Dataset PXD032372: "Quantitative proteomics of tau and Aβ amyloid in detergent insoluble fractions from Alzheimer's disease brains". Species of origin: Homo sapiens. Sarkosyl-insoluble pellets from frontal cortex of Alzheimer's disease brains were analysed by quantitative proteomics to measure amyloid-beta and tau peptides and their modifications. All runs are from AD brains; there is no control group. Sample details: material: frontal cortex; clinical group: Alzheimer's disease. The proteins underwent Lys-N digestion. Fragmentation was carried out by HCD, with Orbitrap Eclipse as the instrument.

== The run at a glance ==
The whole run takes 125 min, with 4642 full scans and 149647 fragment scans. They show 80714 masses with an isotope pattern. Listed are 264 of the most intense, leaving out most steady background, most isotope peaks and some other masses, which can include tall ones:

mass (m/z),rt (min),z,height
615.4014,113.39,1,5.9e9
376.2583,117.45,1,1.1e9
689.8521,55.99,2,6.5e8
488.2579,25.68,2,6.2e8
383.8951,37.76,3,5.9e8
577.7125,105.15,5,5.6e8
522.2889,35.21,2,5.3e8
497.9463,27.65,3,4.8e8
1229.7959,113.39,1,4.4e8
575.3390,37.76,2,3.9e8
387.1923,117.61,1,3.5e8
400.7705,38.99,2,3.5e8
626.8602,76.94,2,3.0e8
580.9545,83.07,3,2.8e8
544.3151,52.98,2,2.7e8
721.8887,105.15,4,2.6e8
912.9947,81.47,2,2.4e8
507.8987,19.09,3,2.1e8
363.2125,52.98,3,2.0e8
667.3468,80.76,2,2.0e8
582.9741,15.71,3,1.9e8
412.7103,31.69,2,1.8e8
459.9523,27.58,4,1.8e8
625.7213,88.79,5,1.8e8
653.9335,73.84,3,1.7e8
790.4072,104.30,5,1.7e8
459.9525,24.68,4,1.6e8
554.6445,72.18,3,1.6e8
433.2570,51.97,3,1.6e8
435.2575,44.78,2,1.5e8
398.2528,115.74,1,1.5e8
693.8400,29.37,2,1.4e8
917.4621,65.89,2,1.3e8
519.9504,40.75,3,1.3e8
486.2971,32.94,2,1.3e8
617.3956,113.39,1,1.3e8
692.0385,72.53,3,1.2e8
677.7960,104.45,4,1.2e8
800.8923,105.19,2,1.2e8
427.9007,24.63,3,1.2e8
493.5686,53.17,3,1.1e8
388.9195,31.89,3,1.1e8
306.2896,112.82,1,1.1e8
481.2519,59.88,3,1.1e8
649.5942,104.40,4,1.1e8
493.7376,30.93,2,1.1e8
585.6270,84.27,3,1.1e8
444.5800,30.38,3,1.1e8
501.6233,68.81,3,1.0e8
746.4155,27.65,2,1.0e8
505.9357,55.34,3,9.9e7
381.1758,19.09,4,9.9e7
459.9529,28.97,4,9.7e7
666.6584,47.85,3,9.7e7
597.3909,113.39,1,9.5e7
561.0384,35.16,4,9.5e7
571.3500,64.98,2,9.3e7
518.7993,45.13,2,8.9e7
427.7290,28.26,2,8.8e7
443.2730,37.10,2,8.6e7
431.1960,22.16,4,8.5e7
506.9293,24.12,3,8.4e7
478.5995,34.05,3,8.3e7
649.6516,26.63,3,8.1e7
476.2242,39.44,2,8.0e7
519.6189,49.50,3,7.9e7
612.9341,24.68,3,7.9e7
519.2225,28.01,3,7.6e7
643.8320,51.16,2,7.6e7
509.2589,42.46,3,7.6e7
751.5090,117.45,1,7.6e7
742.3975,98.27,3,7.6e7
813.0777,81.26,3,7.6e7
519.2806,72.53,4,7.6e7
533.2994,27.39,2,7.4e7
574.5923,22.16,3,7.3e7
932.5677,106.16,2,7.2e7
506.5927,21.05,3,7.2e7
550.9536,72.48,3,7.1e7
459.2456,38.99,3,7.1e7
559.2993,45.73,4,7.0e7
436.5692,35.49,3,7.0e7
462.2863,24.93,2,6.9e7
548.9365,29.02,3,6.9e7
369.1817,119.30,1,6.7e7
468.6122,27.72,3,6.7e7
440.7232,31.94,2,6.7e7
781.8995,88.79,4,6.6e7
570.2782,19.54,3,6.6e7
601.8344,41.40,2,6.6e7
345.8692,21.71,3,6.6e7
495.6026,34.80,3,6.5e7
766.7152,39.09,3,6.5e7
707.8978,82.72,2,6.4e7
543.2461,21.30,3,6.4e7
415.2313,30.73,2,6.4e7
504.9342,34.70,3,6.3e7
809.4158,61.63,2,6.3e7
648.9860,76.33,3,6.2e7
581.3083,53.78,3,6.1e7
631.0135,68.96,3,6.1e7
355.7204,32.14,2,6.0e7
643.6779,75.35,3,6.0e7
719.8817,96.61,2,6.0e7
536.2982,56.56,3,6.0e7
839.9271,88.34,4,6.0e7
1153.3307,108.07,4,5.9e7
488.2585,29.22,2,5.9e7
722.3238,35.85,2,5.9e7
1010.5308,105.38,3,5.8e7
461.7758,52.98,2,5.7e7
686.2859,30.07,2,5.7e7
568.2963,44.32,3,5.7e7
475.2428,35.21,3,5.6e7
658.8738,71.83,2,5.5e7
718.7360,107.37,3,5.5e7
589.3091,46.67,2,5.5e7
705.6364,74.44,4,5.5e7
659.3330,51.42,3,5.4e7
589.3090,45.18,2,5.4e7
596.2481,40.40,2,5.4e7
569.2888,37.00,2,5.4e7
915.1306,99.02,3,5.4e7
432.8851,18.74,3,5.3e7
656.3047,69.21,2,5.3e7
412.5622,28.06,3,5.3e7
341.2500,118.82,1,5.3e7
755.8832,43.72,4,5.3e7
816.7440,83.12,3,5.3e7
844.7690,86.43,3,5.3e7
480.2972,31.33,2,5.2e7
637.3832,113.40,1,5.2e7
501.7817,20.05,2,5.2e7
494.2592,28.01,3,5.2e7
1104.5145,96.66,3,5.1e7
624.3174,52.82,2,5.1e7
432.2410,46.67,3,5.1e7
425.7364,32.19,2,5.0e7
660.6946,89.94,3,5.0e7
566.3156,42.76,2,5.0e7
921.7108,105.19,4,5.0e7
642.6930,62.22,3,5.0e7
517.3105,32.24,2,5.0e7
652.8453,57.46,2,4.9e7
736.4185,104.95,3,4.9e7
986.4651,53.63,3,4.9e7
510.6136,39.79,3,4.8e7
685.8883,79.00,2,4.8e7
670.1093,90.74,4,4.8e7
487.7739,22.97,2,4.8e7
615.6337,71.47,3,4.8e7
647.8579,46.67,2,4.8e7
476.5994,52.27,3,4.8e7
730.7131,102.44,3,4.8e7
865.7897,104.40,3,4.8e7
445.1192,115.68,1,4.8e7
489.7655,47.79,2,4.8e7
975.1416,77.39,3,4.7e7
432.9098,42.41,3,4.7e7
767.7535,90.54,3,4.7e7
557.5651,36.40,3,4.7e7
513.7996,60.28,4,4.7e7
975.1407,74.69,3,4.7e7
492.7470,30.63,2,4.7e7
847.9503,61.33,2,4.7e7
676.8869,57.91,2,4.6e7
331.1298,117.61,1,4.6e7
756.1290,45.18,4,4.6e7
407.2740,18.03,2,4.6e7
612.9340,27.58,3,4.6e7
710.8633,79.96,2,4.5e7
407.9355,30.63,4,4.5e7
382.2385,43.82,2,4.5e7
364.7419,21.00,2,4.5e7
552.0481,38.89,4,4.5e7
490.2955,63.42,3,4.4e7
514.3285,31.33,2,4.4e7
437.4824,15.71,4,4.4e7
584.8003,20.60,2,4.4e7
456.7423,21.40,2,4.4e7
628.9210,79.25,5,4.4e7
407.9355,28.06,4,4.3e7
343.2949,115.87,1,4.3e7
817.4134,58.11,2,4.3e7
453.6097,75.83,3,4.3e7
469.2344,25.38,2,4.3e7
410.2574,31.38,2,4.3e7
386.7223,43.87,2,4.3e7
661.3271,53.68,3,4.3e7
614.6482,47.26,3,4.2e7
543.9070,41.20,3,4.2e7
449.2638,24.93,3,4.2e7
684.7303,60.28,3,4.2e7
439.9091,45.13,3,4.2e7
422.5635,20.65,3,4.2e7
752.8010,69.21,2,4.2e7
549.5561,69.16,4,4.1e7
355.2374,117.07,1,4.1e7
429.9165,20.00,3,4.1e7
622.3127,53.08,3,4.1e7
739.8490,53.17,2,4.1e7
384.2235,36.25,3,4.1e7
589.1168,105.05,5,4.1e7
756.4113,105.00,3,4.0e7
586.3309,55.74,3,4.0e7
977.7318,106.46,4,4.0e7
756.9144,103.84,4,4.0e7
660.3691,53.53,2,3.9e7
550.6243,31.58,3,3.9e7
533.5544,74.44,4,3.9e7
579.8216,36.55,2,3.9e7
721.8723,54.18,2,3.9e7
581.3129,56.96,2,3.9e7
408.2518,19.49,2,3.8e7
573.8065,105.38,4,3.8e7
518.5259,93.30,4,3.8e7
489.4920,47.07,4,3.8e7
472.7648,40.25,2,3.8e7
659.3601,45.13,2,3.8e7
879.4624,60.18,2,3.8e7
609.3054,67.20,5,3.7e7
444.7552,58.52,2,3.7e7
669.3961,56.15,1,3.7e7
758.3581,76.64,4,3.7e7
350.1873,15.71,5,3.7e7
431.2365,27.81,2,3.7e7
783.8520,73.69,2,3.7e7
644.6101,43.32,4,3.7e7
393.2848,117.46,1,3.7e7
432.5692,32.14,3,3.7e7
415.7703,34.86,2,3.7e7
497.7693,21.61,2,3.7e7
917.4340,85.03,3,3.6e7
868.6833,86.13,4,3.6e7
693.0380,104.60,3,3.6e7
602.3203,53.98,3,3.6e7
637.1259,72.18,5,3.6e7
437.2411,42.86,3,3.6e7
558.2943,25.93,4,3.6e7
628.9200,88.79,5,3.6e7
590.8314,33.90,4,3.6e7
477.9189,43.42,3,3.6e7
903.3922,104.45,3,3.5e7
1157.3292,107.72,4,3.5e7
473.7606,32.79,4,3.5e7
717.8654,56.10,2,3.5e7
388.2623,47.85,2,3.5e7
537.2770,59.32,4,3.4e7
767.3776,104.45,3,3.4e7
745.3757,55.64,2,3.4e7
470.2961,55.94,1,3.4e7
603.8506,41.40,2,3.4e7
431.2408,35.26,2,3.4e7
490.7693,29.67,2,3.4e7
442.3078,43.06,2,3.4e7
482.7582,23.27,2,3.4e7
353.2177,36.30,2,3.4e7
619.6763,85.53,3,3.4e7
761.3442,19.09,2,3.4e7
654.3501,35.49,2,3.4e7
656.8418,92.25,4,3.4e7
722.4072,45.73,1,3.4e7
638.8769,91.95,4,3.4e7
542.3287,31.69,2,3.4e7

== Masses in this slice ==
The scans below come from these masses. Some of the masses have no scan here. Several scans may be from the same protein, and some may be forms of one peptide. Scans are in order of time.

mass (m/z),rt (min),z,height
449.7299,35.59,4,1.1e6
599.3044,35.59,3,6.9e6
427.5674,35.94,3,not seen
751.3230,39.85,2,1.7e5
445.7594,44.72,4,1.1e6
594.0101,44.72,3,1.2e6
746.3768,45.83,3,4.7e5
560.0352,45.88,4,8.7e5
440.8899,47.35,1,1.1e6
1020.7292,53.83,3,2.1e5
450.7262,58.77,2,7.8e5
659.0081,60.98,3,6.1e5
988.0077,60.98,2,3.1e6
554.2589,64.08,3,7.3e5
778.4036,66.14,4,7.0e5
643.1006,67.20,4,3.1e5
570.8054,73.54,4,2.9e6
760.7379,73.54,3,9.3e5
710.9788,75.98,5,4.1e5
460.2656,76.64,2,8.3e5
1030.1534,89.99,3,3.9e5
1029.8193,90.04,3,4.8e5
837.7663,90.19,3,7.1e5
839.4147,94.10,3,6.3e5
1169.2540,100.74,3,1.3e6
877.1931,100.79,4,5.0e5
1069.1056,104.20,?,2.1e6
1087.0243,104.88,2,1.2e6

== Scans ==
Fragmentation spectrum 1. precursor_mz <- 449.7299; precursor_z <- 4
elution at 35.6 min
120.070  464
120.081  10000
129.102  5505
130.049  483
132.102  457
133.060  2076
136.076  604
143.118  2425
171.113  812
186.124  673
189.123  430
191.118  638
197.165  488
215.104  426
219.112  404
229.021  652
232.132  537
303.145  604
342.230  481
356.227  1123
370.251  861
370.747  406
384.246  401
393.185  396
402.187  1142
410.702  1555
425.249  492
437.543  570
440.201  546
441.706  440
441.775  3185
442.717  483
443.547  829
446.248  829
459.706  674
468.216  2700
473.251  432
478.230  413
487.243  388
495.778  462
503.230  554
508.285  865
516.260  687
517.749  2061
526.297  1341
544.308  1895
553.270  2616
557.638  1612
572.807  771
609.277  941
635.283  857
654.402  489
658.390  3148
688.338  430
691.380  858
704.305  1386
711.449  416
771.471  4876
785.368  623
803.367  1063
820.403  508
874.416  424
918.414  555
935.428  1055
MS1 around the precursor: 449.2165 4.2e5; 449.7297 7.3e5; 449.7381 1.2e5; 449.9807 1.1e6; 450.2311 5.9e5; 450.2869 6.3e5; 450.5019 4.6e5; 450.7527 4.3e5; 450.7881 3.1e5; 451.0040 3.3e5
Peptide matches:
  KNLSTFAVDGKDC(cam)KVN - confident, 99%
Protein: Glutamine amidotransferase-like class 1 domain-containing protein 3, mitochondrial (GATD3, P0DPI2)
Fragment ions: Imm-F (120.08), y8^2 (468.22), y10^2 (553.27), int AV-CO (143.12), y1 (133.06), y9^2 (517.75), b5 (544.31), y7^2 (410.70), b5-H2O (526.30), y7-NH3^2 (402.19), b3 (356.23), y7-NH3 (803.37), y8 (935.43), b6 (691.38), y5 (635.28), int AV (171.11), b11-NH3^2 (572.81), y8-NH3^2 (459.71), int GK (186.12), int FA-CO (191.12), y8-NH3 (918.41), y4-NH3 (503.23), y2 (232.13), y7 (820.40), b4-H2O (425.25), y2-NH3 (215.10), int FA (219.11)

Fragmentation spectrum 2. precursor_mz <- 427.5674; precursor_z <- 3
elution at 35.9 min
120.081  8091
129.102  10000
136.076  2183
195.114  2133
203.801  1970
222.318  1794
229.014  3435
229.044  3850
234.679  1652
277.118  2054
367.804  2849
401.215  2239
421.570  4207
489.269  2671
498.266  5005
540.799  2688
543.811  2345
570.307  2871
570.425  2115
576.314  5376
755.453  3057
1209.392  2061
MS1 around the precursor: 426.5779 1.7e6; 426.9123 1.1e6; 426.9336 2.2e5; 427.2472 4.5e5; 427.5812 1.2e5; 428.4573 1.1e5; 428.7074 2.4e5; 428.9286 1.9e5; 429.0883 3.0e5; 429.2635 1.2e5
Peptide matches: none found

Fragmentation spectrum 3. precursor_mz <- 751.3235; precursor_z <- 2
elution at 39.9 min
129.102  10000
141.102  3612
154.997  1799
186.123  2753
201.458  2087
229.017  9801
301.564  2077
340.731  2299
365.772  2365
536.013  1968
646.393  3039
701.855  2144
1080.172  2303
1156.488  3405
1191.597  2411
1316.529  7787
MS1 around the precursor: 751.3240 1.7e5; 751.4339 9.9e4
Peptide matches:
  KGC(cam)M(ox)ESINYNGVN - doubtful, 30%
  KGSTAHFSGFESC(cam)S - doubtful, 5%
More than one peptide fits the precursor and some of the fragments.
Protein: Contactin-associated protein-like 2 (CNTNAP2, Q9UHC6), if the peptide is right
Fragment ions, taking the likeliest candidate: y11 (1316.53), y10 (1156.49), b2 (186.12)

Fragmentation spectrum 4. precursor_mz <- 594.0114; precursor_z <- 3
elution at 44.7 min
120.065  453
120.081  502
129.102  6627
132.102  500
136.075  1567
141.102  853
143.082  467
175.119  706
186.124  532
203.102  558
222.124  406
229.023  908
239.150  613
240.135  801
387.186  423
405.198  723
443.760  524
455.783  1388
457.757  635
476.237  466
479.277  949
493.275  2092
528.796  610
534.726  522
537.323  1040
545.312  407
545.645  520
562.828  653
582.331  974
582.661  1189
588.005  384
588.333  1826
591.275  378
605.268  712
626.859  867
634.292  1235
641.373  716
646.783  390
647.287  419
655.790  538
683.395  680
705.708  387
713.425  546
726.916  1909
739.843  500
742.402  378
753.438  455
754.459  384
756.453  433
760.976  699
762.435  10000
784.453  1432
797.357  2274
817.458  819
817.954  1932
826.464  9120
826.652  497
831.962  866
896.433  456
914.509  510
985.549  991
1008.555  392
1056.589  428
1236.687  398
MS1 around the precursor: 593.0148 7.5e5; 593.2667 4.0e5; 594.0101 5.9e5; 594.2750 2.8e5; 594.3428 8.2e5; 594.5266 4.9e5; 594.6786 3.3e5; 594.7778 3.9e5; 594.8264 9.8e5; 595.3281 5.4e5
Peptide matches:
  KQASLQVDRLPQQIR - confident, 99%
Protein: Contactin-associated protein-like 2 (CNTNAP2, Q9UHC6)
Fragment ions: y13^2 (762.44), y14^2 (826.46), y14-NH3^2 (817.95), y12^2 (726.92), precursor-NH3^3 (588.33), y7^2 (455.78), y10^2 (626.86), y14-H2O^2 (817.46), b2-NH3 (240.14), y5 (641.37), y1 (175.12), y11^2 (683.40), y9^2 (562.83), b2-H2O (239.15), b2-H2O^2 (120.08), y13-H2O^2 (753.44), b9-H2O (1008.56), precursor-H2O^3 (588.01), y6 (754.46)

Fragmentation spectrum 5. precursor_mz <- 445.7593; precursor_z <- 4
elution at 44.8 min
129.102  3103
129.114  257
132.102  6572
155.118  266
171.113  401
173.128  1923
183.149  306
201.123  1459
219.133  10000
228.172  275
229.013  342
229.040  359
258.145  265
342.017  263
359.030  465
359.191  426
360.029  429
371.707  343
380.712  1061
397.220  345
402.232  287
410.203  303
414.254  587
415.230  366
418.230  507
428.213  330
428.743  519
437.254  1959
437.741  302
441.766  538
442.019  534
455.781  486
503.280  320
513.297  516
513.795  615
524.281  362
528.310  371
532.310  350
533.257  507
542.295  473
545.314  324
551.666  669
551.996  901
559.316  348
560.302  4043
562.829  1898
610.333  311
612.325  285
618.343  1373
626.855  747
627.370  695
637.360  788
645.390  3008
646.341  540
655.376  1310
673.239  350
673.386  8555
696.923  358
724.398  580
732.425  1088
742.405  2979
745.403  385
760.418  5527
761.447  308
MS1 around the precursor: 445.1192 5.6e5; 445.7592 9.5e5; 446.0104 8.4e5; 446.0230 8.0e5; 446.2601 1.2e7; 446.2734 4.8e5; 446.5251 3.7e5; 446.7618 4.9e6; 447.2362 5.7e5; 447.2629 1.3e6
The same neutral mass as scan 4, in a different charge state and at about the same time. The peaks in common include scan 4's y7^2, y9^2 and y10^2.
Peptide matches:
  KQASLQVDRLPQQIR - fairly confident, 90%
Protein: Contactin-associated protein-like 2 (CNTNAP2, Q9UHC6)
Fragment ions: y9^2 (562.83), y10-NH3^2 (618.34), y10^2 (626.86), b9^2 (513.80), y8^2 (513.30), y7^2 (455.78), b5 (528.31), b4 (415.23), b4-H2O (397.22), b11-NH3^2 (610.33), Imm-R (129.11)
Further peaks fit a co-eluting peptide: KVSSTGLSL, charge 2, m/z 446.26; its peaks: y1 (132.10), y2 (219.13), b2 (228.17), b4 (402.23), b5 (503.28), b6 (560.30), b7 (673.39), b8 (760.42)

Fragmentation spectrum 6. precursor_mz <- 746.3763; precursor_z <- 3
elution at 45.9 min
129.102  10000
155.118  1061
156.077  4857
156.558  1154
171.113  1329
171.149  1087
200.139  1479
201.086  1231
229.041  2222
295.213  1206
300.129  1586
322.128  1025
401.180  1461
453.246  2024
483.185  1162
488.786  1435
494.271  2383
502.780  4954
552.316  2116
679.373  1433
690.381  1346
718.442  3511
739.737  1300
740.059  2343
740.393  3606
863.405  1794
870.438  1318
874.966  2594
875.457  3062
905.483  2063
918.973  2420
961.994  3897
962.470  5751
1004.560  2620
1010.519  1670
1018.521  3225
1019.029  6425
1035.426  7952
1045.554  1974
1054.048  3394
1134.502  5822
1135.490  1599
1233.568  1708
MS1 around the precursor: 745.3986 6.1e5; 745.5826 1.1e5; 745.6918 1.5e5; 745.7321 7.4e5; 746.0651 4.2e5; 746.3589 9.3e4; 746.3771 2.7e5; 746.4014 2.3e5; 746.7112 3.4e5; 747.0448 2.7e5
Peptide matches:
  KDHLPVSQVVVGDTDRQGSEA - fairly confident, 90%
Protein: Contactin-associated protein-like 2 (CNTNAP2, Q9UHC6)
Fragment ions: y10 (1035.43), y11 (1134.50), b9^2 (502.78), b9 (1004.56), b4 (494.27), b10^2 (552.32), b8 (905.48), b8^2 (453.25), y12 (1233.57), y2-H2O (201.09)

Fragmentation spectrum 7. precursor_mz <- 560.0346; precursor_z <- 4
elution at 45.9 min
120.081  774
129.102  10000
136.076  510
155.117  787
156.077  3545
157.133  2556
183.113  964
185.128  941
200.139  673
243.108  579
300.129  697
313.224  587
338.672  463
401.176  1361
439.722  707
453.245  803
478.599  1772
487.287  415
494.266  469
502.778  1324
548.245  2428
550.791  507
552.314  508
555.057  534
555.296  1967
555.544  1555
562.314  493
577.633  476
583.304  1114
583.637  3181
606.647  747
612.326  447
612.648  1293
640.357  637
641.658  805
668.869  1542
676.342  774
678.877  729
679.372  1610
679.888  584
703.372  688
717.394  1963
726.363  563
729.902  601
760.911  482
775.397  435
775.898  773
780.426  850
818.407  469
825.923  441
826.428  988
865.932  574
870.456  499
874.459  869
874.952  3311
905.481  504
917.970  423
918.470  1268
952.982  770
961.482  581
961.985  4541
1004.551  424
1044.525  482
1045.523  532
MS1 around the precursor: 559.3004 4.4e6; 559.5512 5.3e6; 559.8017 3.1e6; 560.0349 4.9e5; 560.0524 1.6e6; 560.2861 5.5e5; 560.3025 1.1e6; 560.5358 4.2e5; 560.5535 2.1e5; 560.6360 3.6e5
The same neutral mass as scan 6, at another charge and at about the same time. The peaks in common include scan 6's b4, b8, b8^2, b9, b9^2 and b10^2.
Peptide matches:
  KDHLPVSQVVVGDTDRQGSEA - tentative, 60%
Protein: Contactin-associated protein-like 2 (CNTNAP2, Q9UHC6), if the peptide is right
Fragment ions: b9^2 (502.78), b8^2 (453.25), b10^2 (552.31), b8 (905.48), b4 (494.27), b9 (1004.55)
Further peaks fit a co-eluting peptide: KAISSPTVSRLTDTTKFTGSH, charge 4, m/z 559.30; its peaks: y1 (156.08), b2 (200.14), y2 (243.11), y3 (300.13), b3 (313.22), y4 (401.18), b5 (487.29), y5 (548.25), y6 (676.34)

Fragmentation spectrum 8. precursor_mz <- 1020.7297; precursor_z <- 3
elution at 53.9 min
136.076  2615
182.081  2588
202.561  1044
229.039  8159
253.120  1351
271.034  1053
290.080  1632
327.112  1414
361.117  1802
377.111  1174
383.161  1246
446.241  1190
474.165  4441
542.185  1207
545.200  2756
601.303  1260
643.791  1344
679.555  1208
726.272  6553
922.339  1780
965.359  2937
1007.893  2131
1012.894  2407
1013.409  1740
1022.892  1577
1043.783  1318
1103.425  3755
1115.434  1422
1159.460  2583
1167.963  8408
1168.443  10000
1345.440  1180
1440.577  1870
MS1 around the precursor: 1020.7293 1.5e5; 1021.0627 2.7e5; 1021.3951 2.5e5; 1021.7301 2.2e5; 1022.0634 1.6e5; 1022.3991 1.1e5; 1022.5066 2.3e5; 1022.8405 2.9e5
Peptide matches:
  KC(cam)TC(cam)DETGYSGATC(cam)HNSIYEPSC(cam)EAY - fairly confident, 90%
Protein: Contactin-associated protein-like 2 (CNTNAP2, Q9UHC6)
Fragment ions: b20^2 (1167.96), y6 (726.27), int EPSC(cam) (474.17), b19^2 (1103.43), b17^2 (965.36), int PSC(cam)EA (545.20), Imm-Y (136.08), y1 (182.08), b20-NH3^2 (1159.46), b18-H2O^2 (1012.89), int C(cam)EA (361.12), b18-NH3^2 (1013.41), int C(cam)E (290.08), b9 (1115.43), y2 (253.12), y4 (542.19), int TC(cam)D (377.11)

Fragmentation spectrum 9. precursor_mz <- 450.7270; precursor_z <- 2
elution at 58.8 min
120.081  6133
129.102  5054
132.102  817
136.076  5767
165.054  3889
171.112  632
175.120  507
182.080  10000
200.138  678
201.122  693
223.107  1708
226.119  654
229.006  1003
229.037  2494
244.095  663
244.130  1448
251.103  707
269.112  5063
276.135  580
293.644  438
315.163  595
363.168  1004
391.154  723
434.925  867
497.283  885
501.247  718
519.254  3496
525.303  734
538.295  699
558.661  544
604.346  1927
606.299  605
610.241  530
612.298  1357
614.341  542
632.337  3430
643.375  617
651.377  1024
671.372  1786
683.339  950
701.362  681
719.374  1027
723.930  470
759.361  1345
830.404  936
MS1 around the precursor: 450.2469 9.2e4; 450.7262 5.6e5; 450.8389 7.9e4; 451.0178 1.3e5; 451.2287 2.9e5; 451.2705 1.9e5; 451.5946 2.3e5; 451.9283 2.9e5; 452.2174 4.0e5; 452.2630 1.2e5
Peptide matches:
  KDAGFLSY - fairly confident, 95%
Protein: Contactin-associated protein-like 2 (CNTNAP2, Q9UHC6)
Fragment ions: y1 (182.08), Imm-F (120.08), Imm-Y (136.08), y2 (269.11), b5 (519.25), b6 (632.34), a6 (604.35), b2 (244.13), b7 (719.37), b5-H2O (501.25), y2-H2O (251.10), int LS (201.12), b7-H2O (701.36), b2-H2O (226.12), b3 (315.16), int AGF (276.14)

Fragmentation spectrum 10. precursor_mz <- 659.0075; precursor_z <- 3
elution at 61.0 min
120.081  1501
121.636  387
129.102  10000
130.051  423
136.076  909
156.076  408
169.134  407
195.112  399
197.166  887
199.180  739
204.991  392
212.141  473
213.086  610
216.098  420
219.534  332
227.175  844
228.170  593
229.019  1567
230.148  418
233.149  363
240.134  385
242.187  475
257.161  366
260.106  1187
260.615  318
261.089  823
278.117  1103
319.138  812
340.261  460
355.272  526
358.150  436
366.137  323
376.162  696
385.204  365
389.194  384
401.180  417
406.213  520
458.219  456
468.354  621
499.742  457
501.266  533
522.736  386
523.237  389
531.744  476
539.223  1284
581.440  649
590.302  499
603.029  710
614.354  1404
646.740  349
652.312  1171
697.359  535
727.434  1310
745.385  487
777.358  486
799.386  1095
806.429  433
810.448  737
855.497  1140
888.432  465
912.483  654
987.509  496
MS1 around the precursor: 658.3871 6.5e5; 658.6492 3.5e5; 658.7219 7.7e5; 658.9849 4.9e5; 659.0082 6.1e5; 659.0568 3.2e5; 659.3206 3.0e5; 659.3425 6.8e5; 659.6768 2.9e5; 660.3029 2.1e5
Peptide matches:
  KTAAELLQSQGSQAGGSQTL - fairly confident, 90%
Protein: Septin-6 (SEPTIN6, Q14141)
Fragment ions: b6 (614.35), b7 (727.43), b8 (855.50), b17-NH3^2 (799.39), b5 (501.27), b2-H2O (212.14), b2 (230.15), y2 (233.15)
Further peaks fit a co-eluting peptide: KLLLLGAGESGKSTIVKQM, charge 3, m/z 658.39; its peaks: b2 (242.19), y2 (278.12), b3 (355.27), y3 (406.21), b4 (468.35), b5 (581.44)

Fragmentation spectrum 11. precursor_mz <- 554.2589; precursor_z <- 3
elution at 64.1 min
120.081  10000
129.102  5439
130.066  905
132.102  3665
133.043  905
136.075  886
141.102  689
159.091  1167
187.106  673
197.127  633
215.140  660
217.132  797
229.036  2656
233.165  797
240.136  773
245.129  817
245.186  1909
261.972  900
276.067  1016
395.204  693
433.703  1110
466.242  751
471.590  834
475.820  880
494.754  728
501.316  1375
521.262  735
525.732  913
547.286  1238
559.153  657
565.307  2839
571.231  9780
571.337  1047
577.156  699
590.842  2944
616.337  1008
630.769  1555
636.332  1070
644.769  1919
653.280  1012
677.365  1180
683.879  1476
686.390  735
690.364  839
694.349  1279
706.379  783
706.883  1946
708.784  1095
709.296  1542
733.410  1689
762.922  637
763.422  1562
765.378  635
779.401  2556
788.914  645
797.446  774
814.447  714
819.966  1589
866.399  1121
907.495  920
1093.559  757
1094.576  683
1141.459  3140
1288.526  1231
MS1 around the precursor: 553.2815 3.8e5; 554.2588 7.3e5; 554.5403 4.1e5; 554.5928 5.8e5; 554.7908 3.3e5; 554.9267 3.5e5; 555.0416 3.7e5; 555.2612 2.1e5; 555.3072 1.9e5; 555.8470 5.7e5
Peptide matches:
  KEHAVEGDC(cam)DFQLL - confident, 99%
Protein: Alpha-2-HS-glycoprotein (AHSG, P02765)
Fragment ions: Imm-F (120.08), b10^2 (571.23), y1 (132.10), b10 (1141.46), b5 (565.31), b11^2 (644.77), y2 (245.19), b6 (694.35), b11 (1288.53), b8 (866.40), b8^2 (433.70), int DC(cam) (276.07), Imm-C(cam) (133.04), b2-H2O (240.14), b4 (466.24), b3 (395.20)

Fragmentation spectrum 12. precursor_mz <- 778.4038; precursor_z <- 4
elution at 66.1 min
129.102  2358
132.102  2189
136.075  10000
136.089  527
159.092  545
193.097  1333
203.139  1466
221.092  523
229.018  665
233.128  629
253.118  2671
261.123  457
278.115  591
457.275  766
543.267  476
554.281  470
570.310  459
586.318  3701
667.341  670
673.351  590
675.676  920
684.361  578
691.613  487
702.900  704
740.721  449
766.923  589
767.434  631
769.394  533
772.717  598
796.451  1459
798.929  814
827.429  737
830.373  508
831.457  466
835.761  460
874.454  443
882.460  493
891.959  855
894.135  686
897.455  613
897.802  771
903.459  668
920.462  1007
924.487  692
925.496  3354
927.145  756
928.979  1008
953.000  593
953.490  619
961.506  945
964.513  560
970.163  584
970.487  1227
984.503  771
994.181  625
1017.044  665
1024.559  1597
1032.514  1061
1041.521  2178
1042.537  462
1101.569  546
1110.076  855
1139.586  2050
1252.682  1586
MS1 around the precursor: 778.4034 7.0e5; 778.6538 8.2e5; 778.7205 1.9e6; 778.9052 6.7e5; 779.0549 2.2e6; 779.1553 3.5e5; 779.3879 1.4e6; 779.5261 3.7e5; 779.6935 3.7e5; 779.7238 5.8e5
Peptide matches:
  KVLRGVEVTVGHEQEEGGKWPYAGTAEAI - fairly confident, 90%
Protein: Glutamine amidotransferase-like class 1 domain-containing protein 3, mitochondrial (GATD3, P0DPI2)
Fragment ions: Imm-Y (136.08), y1 (132.10), y2 (203.14), b20^2 (1110.08), b26^3 (927.15), b13^2 (702.90), b17^2 (924.49), b25^3 (903.46), b19^2 (1017.04), b18^2 (953.00), b14^2 (766.92), b27^3 (970.16), b20-NH3^2 (1101.57), Imm-W (159.09), y6-H2O (543.27), b15^2 (831.46)
Further peaks fit a co-eluting peptide: KSLGAEPLEVDLKESGEGQGGYA, charge 3, m/z 778.72; its peaks: y2 (253.12), b5 (457.28), b6 (586.32), b9 (925.50), b12 (1252.68)

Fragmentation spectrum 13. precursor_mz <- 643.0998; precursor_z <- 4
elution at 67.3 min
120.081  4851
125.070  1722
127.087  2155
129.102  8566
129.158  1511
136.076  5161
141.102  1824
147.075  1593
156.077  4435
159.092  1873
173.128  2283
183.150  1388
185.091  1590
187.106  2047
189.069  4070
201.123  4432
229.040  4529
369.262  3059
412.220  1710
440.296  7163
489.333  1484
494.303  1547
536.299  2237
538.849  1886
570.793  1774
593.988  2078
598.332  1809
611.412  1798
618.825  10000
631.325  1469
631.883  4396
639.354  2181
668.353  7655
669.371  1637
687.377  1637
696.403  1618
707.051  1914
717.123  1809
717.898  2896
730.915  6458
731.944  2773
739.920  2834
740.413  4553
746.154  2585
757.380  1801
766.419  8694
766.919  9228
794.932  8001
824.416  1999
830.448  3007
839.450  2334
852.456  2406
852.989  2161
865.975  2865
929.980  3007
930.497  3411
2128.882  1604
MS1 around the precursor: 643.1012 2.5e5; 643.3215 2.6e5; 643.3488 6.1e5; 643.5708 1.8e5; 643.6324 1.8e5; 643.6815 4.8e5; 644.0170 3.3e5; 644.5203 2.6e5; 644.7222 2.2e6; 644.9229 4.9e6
Peptide matches:
  TVVQPSVGAAAGPVVPPC(cam)PGRIRHF - fairly confident, 90%
Protein: Alpha-2-HS-glycoprotein (AHSG, P02765)
Fragment ions: y10^2 (618.83), y13^2+i (766.92), y13^2 (766.42), y14^2 (794.93), y11^2 (668.35), Imm-F (120.08), b2 (201.12), y15^2 (830.45), y18^2 (929.98), y12^2 (717.90), y16^2 (865.98), b9 (839.45), a2 (173.13), int VQPS (412.22)

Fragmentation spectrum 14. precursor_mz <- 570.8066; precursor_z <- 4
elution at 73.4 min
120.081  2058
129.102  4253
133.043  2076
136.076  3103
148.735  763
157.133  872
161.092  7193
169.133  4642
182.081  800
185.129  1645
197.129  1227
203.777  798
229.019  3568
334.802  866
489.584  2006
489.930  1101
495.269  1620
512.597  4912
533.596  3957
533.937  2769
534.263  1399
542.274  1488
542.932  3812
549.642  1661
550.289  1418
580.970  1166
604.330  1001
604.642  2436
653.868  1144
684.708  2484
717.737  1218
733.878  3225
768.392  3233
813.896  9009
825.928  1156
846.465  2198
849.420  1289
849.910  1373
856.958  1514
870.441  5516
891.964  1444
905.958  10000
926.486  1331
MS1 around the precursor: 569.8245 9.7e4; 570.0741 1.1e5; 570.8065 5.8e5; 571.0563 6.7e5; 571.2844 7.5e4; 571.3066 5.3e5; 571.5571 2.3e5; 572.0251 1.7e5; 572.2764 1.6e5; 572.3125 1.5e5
Peptide matches:
  KEFHQAGKPIGLC(cam)C(cam)IAPVLAA - fairly confident, 90%
Protein: Glutamine amidotransferase-like class 1 domain-containing protein 3, mitochondrial (GATD3, P0DPI2)
Fragment ions: b16^2 (905.96), b14^2 (813.90), y2 (161.09), b15^2 (870.44), int PV-CO (169.13), b14^3 (542.93), b13^2 (733.88), Imm-C(cam) (133.04), Imm-F (120.08), b13^3 (489.58), int IA (185.13), b4 (542.27), b8 (926.49), int PV (197.13), b12^2 (653.87), int IA-CO (157.13)

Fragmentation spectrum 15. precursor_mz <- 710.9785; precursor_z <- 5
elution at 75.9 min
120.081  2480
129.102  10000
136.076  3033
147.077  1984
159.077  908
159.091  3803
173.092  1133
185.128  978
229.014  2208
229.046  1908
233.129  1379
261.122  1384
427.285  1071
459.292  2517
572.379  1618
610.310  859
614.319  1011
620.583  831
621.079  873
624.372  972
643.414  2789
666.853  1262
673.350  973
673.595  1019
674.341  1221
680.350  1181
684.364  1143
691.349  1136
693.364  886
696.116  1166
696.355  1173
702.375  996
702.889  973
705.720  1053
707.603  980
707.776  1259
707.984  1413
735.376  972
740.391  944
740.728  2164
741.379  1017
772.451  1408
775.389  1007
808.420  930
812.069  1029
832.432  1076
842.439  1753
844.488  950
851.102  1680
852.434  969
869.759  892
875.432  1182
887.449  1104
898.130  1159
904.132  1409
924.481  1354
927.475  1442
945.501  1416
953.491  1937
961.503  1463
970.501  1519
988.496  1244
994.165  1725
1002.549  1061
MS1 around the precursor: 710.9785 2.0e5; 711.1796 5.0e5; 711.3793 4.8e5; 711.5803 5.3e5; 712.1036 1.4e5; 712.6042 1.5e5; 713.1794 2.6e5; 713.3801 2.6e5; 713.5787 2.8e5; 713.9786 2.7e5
Compared with scan 12, the neutral mass is about 440.27 Da heavier. The peaks in common include that scan's b13^2 and b17^2. Shifted by that mass: scan 12's y1 to 572.38 (y6 here), y2 to 643.41 (y7 here).
Peptide matches:
  KVLRGVEVTVGHEQEEGGKWPYAGTAEAIKALGA - fairly confident, 90%
Protein: Glutamine amidotransferase-like class 1 domain-containing protein 3, mitochondrial (GATD3, P0DPI2)
Fragment ions: Imm-W (159.09), Imm-Y (136.08), y7 (643.41), y5 (459.29), b20^3+i (740.73), y2 (147.08), y6 (572.38), y19^2 (945.50), y8 (772.45), b17^2 (924.48), y14^2 (666.85), b16-NH3^2 (887.45), b13^2 (702.89), b20^3 (740.39)

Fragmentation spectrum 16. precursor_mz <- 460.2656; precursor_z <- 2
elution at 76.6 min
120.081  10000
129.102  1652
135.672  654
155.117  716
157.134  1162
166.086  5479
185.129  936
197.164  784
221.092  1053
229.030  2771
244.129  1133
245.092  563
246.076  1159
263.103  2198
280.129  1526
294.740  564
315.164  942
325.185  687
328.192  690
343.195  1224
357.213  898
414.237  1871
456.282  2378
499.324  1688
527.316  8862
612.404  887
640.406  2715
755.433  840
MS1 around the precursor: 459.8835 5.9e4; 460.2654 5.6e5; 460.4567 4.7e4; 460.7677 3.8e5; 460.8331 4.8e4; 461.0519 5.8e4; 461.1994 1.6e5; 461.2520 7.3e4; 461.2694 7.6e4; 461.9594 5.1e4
Peptide matches:
  KDVIALNF - confident, 99%
Protein: Contactin-associated protein-like 2 (CNTNAP2, Q9UHC6)
Fragment ions: Imm-F (120.08), b5 (527.32), y1 (166.09), b6 (640.41), b4 (456.28), y2-NH3 (263.10), a5 (499.32), y2 (280.13), b3 (343.20), int IA-CO (157.13), b2 (244.13), int IA (185.13), a6 (612.40), b3-H2O (325.19)

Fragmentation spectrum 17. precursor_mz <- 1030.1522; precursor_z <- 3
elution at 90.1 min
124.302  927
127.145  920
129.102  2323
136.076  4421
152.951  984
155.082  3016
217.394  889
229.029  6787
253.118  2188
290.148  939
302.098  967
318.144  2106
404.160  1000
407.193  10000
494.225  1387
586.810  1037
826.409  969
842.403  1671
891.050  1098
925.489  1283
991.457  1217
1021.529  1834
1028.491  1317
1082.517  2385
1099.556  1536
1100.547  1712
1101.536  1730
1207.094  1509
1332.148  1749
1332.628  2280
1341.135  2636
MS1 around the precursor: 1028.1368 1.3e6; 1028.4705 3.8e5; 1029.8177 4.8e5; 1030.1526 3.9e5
Peptide matches:
  KC(cam)DEPLVSGLPHVAFSSSSSISGSYSPGYA via the M+2 peak - tentative, 60%
Protein: Contactin-associated protein-like 2 (CNTNAP2, Q9UHC6), if the peptide is right
Fragment ions: y4 (407.19), Imm-Y (136.08), int PG (155.08), b10-NH3 (1082.52), y2 (253.12), int PGY (318.14), b7 (842.40), b10 (1099.56), y5 (494.23), b3 (404.16)

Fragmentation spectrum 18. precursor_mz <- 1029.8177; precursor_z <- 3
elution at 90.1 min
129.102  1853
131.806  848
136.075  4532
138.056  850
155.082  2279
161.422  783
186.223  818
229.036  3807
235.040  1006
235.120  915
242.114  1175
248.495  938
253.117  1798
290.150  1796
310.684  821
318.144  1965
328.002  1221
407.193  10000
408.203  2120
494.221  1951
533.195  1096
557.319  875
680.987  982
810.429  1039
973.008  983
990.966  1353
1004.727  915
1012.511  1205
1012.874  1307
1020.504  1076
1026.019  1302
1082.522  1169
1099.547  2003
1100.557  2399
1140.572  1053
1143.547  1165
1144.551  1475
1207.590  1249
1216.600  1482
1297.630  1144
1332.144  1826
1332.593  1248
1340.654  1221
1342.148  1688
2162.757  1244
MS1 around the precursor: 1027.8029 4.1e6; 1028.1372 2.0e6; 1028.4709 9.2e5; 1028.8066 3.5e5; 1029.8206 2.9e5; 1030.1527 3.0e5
Peptide matches:
  KC(cam)DEPLVSGLPHVAFSSSSSISGSYSPGYA via the M+1 peak - tentative, 60%
Protein: Contactin-associated protein-like 2 (CNTNAP2, Q9UHC6), if the peptide is right
Fragment ions: y4 (407.19), Imm-Y (136.08), b10+i (1100.56), int PG (155.08), b10 (1099.55), int PGY (318.14), y5 (494.22), b26-NH3^2 (1332.14), y2 (253.12), y27^2 (1342.15), b19-H2O^2 (990.97), b26^2 (1340.65), int SPG (242.11), b10-NH3 (1082.52), b22^2 (1143.55), b4 (533.20), int PH (235.12)

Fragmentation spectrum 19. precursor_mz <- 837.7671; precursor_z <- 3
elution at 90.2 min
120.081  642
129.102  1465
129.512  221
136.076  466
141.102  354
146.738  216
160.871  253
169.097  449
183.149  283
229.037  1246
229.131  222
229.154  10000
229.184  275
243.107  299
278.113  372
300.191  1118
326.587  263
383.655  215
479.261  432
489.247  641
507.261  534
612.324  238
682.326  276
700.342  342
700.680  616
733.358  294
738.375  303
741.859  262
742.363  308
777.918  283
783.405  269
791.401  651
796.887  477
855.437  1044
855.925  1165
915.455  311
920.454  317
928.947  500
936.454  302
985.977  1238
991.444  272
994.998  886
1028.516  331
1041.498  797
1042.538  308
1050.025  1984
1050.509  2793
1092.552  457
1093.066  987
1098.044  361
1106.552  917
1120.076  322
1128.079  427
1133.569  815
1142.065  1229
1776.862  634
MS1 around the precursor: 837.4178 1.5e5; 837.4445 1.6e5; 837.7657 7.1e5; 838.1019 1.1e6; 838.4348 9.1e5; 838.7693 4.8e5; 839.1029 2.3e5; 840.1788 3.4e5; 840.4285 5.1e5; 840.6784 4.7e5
Peptide matches:
  KYNTPGFTGC(cam)LSRVQFNQIAPL - fairly confident, 90%
Protein: Contactin-associated protein-like 2 (CNTNAP2, Q9UHC6)
Fragment ions: y2 (229.15), b18^2 (1050.03), b17^2 (985.98), b20^2 (1142.07), y3 (300.19), b15^2 (855.44), b19^2 (1106.55), b20-NH3^2 (1133.57), b18-NH3^2 (1041.50), b14^2 (791.40), Imm-F (120.08), b4-H2O (489.25), b4 (507.26), b16^2 (928.95), Imm-Y (136.08), int AP (169.10), a4 (479.26), int YN (278.11), b19-NH3^2 (1098.04), int AP-CO (141.10), b16-NH3^2 (920.45), b13^2+i (742.36), int NQ (243.11), b13-NH3^2 (733.36), b13^2 (741.86)

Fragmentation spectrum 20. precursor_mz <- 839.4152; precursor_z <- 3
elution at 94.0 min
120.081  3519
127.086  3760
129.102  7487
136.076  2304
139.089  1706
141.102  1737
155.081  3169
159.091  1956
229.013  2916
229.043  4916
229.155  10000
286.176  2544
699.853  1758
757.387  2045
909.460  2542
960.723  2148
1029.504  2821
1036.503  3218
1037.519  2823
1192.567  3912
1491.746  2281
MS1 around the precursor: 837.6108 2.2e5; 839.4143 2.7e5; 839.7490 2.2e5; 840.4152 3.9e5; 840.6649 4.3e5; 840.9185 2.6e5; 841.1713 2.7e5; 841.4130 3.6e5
Peptide matches:
  KHLGQTSNYYWIDPDGSGPLGPL via the M+1 peak - fairly confident, 90%
Protein: Contactin-associated protein-like 2 (CNTNAP2, Q9UHC6)
Fragment ions: y2 (229.16), b10 (1192.57), int GP-CO (127.09), int GP (155.08), b9 (1029.50), y3 (286.18), y10 (909.46), Imm-Y (136.08), b12 (1491.75), Imm-W (159.09)

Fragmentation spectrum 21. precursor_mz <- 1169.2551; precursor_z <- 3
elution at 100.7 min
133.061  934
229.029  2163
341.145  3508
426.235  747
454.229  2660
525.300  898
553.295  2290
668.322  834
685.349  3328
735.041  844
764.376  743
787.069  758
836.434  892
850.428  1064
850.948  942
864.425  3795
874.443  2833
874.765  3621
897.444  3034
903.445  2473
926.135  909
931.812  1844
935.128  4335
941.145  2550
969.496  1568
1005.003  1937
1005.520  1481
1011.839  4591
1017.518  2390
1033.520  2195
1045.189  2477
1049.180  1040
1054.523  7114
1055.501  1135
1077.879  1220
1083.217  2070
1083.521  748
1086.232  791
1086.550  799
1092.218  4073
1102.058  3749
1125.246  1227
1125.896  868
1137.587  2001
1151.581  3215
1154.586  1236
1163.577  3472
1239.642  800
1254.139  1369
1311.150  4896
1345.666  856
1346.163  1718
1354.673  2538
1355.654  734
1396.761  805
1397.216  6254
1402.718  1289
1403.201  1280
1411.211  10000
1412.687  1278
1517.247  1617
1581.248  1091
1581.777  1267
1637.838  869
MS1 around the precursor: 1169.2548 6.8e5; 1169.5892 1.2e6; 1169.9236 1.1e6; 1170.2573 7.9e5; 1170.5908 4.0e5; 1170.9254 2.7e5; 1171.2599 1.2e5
Peptide matches:
  (ac)-AATDIARQVGEGC(cam)RTVPLAGHVGFDSLPDQLVN - fairly confident, 90%
Protein: Septin-6 (SEPTIN6, Q14141)
Fragment ions: b27^2 (1411.21), b25^2 (1311.15), b16^2 (864.43), b21^2 (1102.06), int PDQ (341.15), precursor-NH3^3 (1163.58), y6 (685.35), b22^2 (1151.58), int LPDQ (454.23), b26^2 (1354.67), int PDQLV (553.30), b20^2 (1033.52), b19^2 (1005.00), b26-NH3^2 (1346.16), b29^2 (1517.25), b18^2 (969.50), b27-NH3^2 (1402.72), b11 (1154.59), b30^2 (1581.25), y1 (133.06), b31^2 (1637.84), b26-H2O^2 (1345.67), y6-NH3 (668.32), b14^2 (764.38)

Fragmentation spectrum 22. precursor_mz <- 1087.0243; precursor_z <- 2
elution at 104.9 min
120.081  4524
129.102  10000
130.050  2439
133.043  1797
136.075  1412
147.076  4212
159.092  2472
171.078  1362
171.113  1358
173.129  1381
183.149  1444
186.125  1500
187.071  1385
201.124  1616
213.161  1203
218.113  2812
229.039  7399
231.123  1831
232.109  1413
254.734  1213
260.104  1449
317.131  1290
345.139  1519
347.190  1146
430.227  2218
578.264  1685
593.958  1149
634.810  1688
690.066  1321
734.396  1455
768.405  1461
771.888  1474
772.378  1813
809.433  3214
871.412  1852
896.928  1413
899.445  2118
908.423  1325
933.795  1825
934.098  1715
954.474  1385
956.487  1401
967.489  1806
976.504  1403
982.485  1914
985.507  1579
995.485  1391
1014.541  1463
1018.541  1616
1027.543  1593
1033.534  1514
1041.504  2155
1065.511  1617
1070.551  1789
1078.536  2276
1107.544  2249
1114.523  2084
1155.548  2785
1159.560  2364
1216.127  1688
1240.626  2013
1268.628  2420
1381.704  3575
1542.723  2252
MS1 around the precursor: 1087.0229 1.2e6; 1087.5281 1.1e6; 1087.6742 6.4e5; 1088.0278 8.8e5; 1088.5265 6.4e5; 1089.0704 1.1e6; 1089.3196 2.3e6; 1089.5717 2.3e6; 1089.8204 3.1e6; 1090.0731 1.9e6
Peptide matches:
  KSVSQGFC(cam)FNILC(cam)VGETGLG - fairly confident, 90%
Protein: Septin-6 (SEPTIN6, Q14141)
Fragment ions: Imm-F (120.08), b12 (1381.70), b10 (1155.55), b11 (1268.63), precursor-NH3^2 (1078.54), b9 (1041.50), a11 (1240.63), Imm-C(cam) (133.04), b11^2 (634.81), b10^2 (578.26), y10 (1018.54), b7 (734.40), y2-H2O (171.11), y4 (347.19)

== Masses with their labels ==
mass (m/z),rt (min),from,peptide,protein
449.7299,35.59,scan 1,KNLSTFAVDGKDC(cam)KVN,GATD3
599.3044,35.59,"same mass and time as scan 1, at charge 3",KNLSTFAVDGKDC(cam)KVN,GATD3
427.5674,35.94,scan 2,unlabelled,-
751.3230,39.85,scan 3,KGC(cam)M(ox)ESINYNGVN (only a guess),"CNTNAP2, if the peptide is right"
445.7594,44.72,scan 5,KQASLQVDRLPQQIR,CNTNAP2
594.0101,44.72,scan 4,KQASLQVDRLPQQIR,CNTNAP2
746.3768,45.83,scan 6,KDHLPVSQVVVGDTDRQGSEA,CNTNAP2
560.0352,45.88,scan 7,KDHLPVSQVVVGDTDRQGSEA (uncertain),"CNTNAP2, if the peptide is right"
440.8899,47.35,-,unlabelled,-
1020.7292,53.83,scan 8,KC(cam)TC(cam)DETGYSGATC(cam)HNSIYEPSC(cam)EAY,CNTNAP2
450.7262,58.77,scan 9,KDAGFLSY,CNTNAP2
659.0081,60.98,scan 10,KTAAELLQSQGSQAGGSQTL,SEPTIN6
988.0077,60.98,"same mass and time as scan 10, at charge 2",KTAAELLQSQGSQAGGSQTL,SEPTIN6
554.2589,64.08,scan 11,KEHAVEGDC(cam)DFQLL,AHSG
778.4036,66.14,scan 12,KVLRGVEVTVGHEQEEGGKWPYAGTAEAI,GATD3
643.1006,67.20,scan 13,TVVQPSVGAAAGPVVPPC(cam)PGRIRHF,AHSG
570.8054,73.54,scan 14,KEFHQAGKPIGLC(cam)C(cam)IAPVLAA,GATD3
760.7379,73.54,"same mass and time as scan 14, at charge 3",KEFHQAGKPIGLC(cam)C(cam)IAPVLAA,GATD3
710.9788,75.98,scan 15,KVLRGVEVTVGHEQEEGGKWPYAGTAEAIKALGA,GATD3
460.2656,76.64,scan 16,KDVIALNF,CNTNAP2
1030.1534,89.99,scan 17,KC(cam)DEPLVSGLPHVAFSSSSSISGSYSPGYA via the M+2 peak (uncertain),"CNTNAP2, if the peptide is right"
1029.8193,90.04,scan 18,KC(cam)DEPLVSGLPHVAFSSSSSISGSYSPGYA via the M+1 peak (uncertain),"CNTNAP2, if the peptide is right"
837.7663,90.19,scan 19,KYNTPGFTGC(cam)LSRVQFNQIAPL,CNTNAP2
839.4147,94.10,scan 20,KHLGQTSNYYWIDPDGSGPLGPL via the M+1 peak,CNTNAP2
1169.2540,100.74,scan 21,(ac)-AATDIARQVGEGC(cam)RTVPLAGHVGFDSLPDQLVN,SEPTIN6
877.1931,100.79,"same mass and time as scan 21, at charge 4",(ac)-AATDIARQVGEGC(cam)RTVPLAGHVGFDSLPDQLVN,SEPTIN6
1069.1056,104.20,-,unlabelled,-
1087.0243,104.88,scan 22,KSVSQGFC(cam)FNILC(cam)VGETGLG,SEPTIN6

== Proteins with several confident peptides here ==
- Scans 1, 12, 14 and 15: 4 peptides of Glutamine amidotransferase-like class 1 domain-containing protein 3, mitochondrial (GATD3, P0DPI2). These scans cover residues 141-156 and 164-218 of its 268 residues.
- Scans 4, 5, 6, 8, 9, 16, 19 and 20: 7 peptides of Contactin-associated protein-like 2 (CNTNAP2, Q9UHC6). These scans cover residues 209-216, 577-625, 754-782, 892-906 and 1169-1190 of its 1331 residues. Scans 3, 7, 17 and 18 may belong here too.
- Scans 10, 21 and 22: 3 peptides of Septin-6 (SEPTIN6, Q14141). These scans cover residues 2-54 and 400-419 of its 434 residues.
- Scans 11 and 13: 2 peptides of Alpha-2-HS-glycoprotein (AHSG, P02765). These scans cover residues 106-119 and 341-365 of its 367 residues.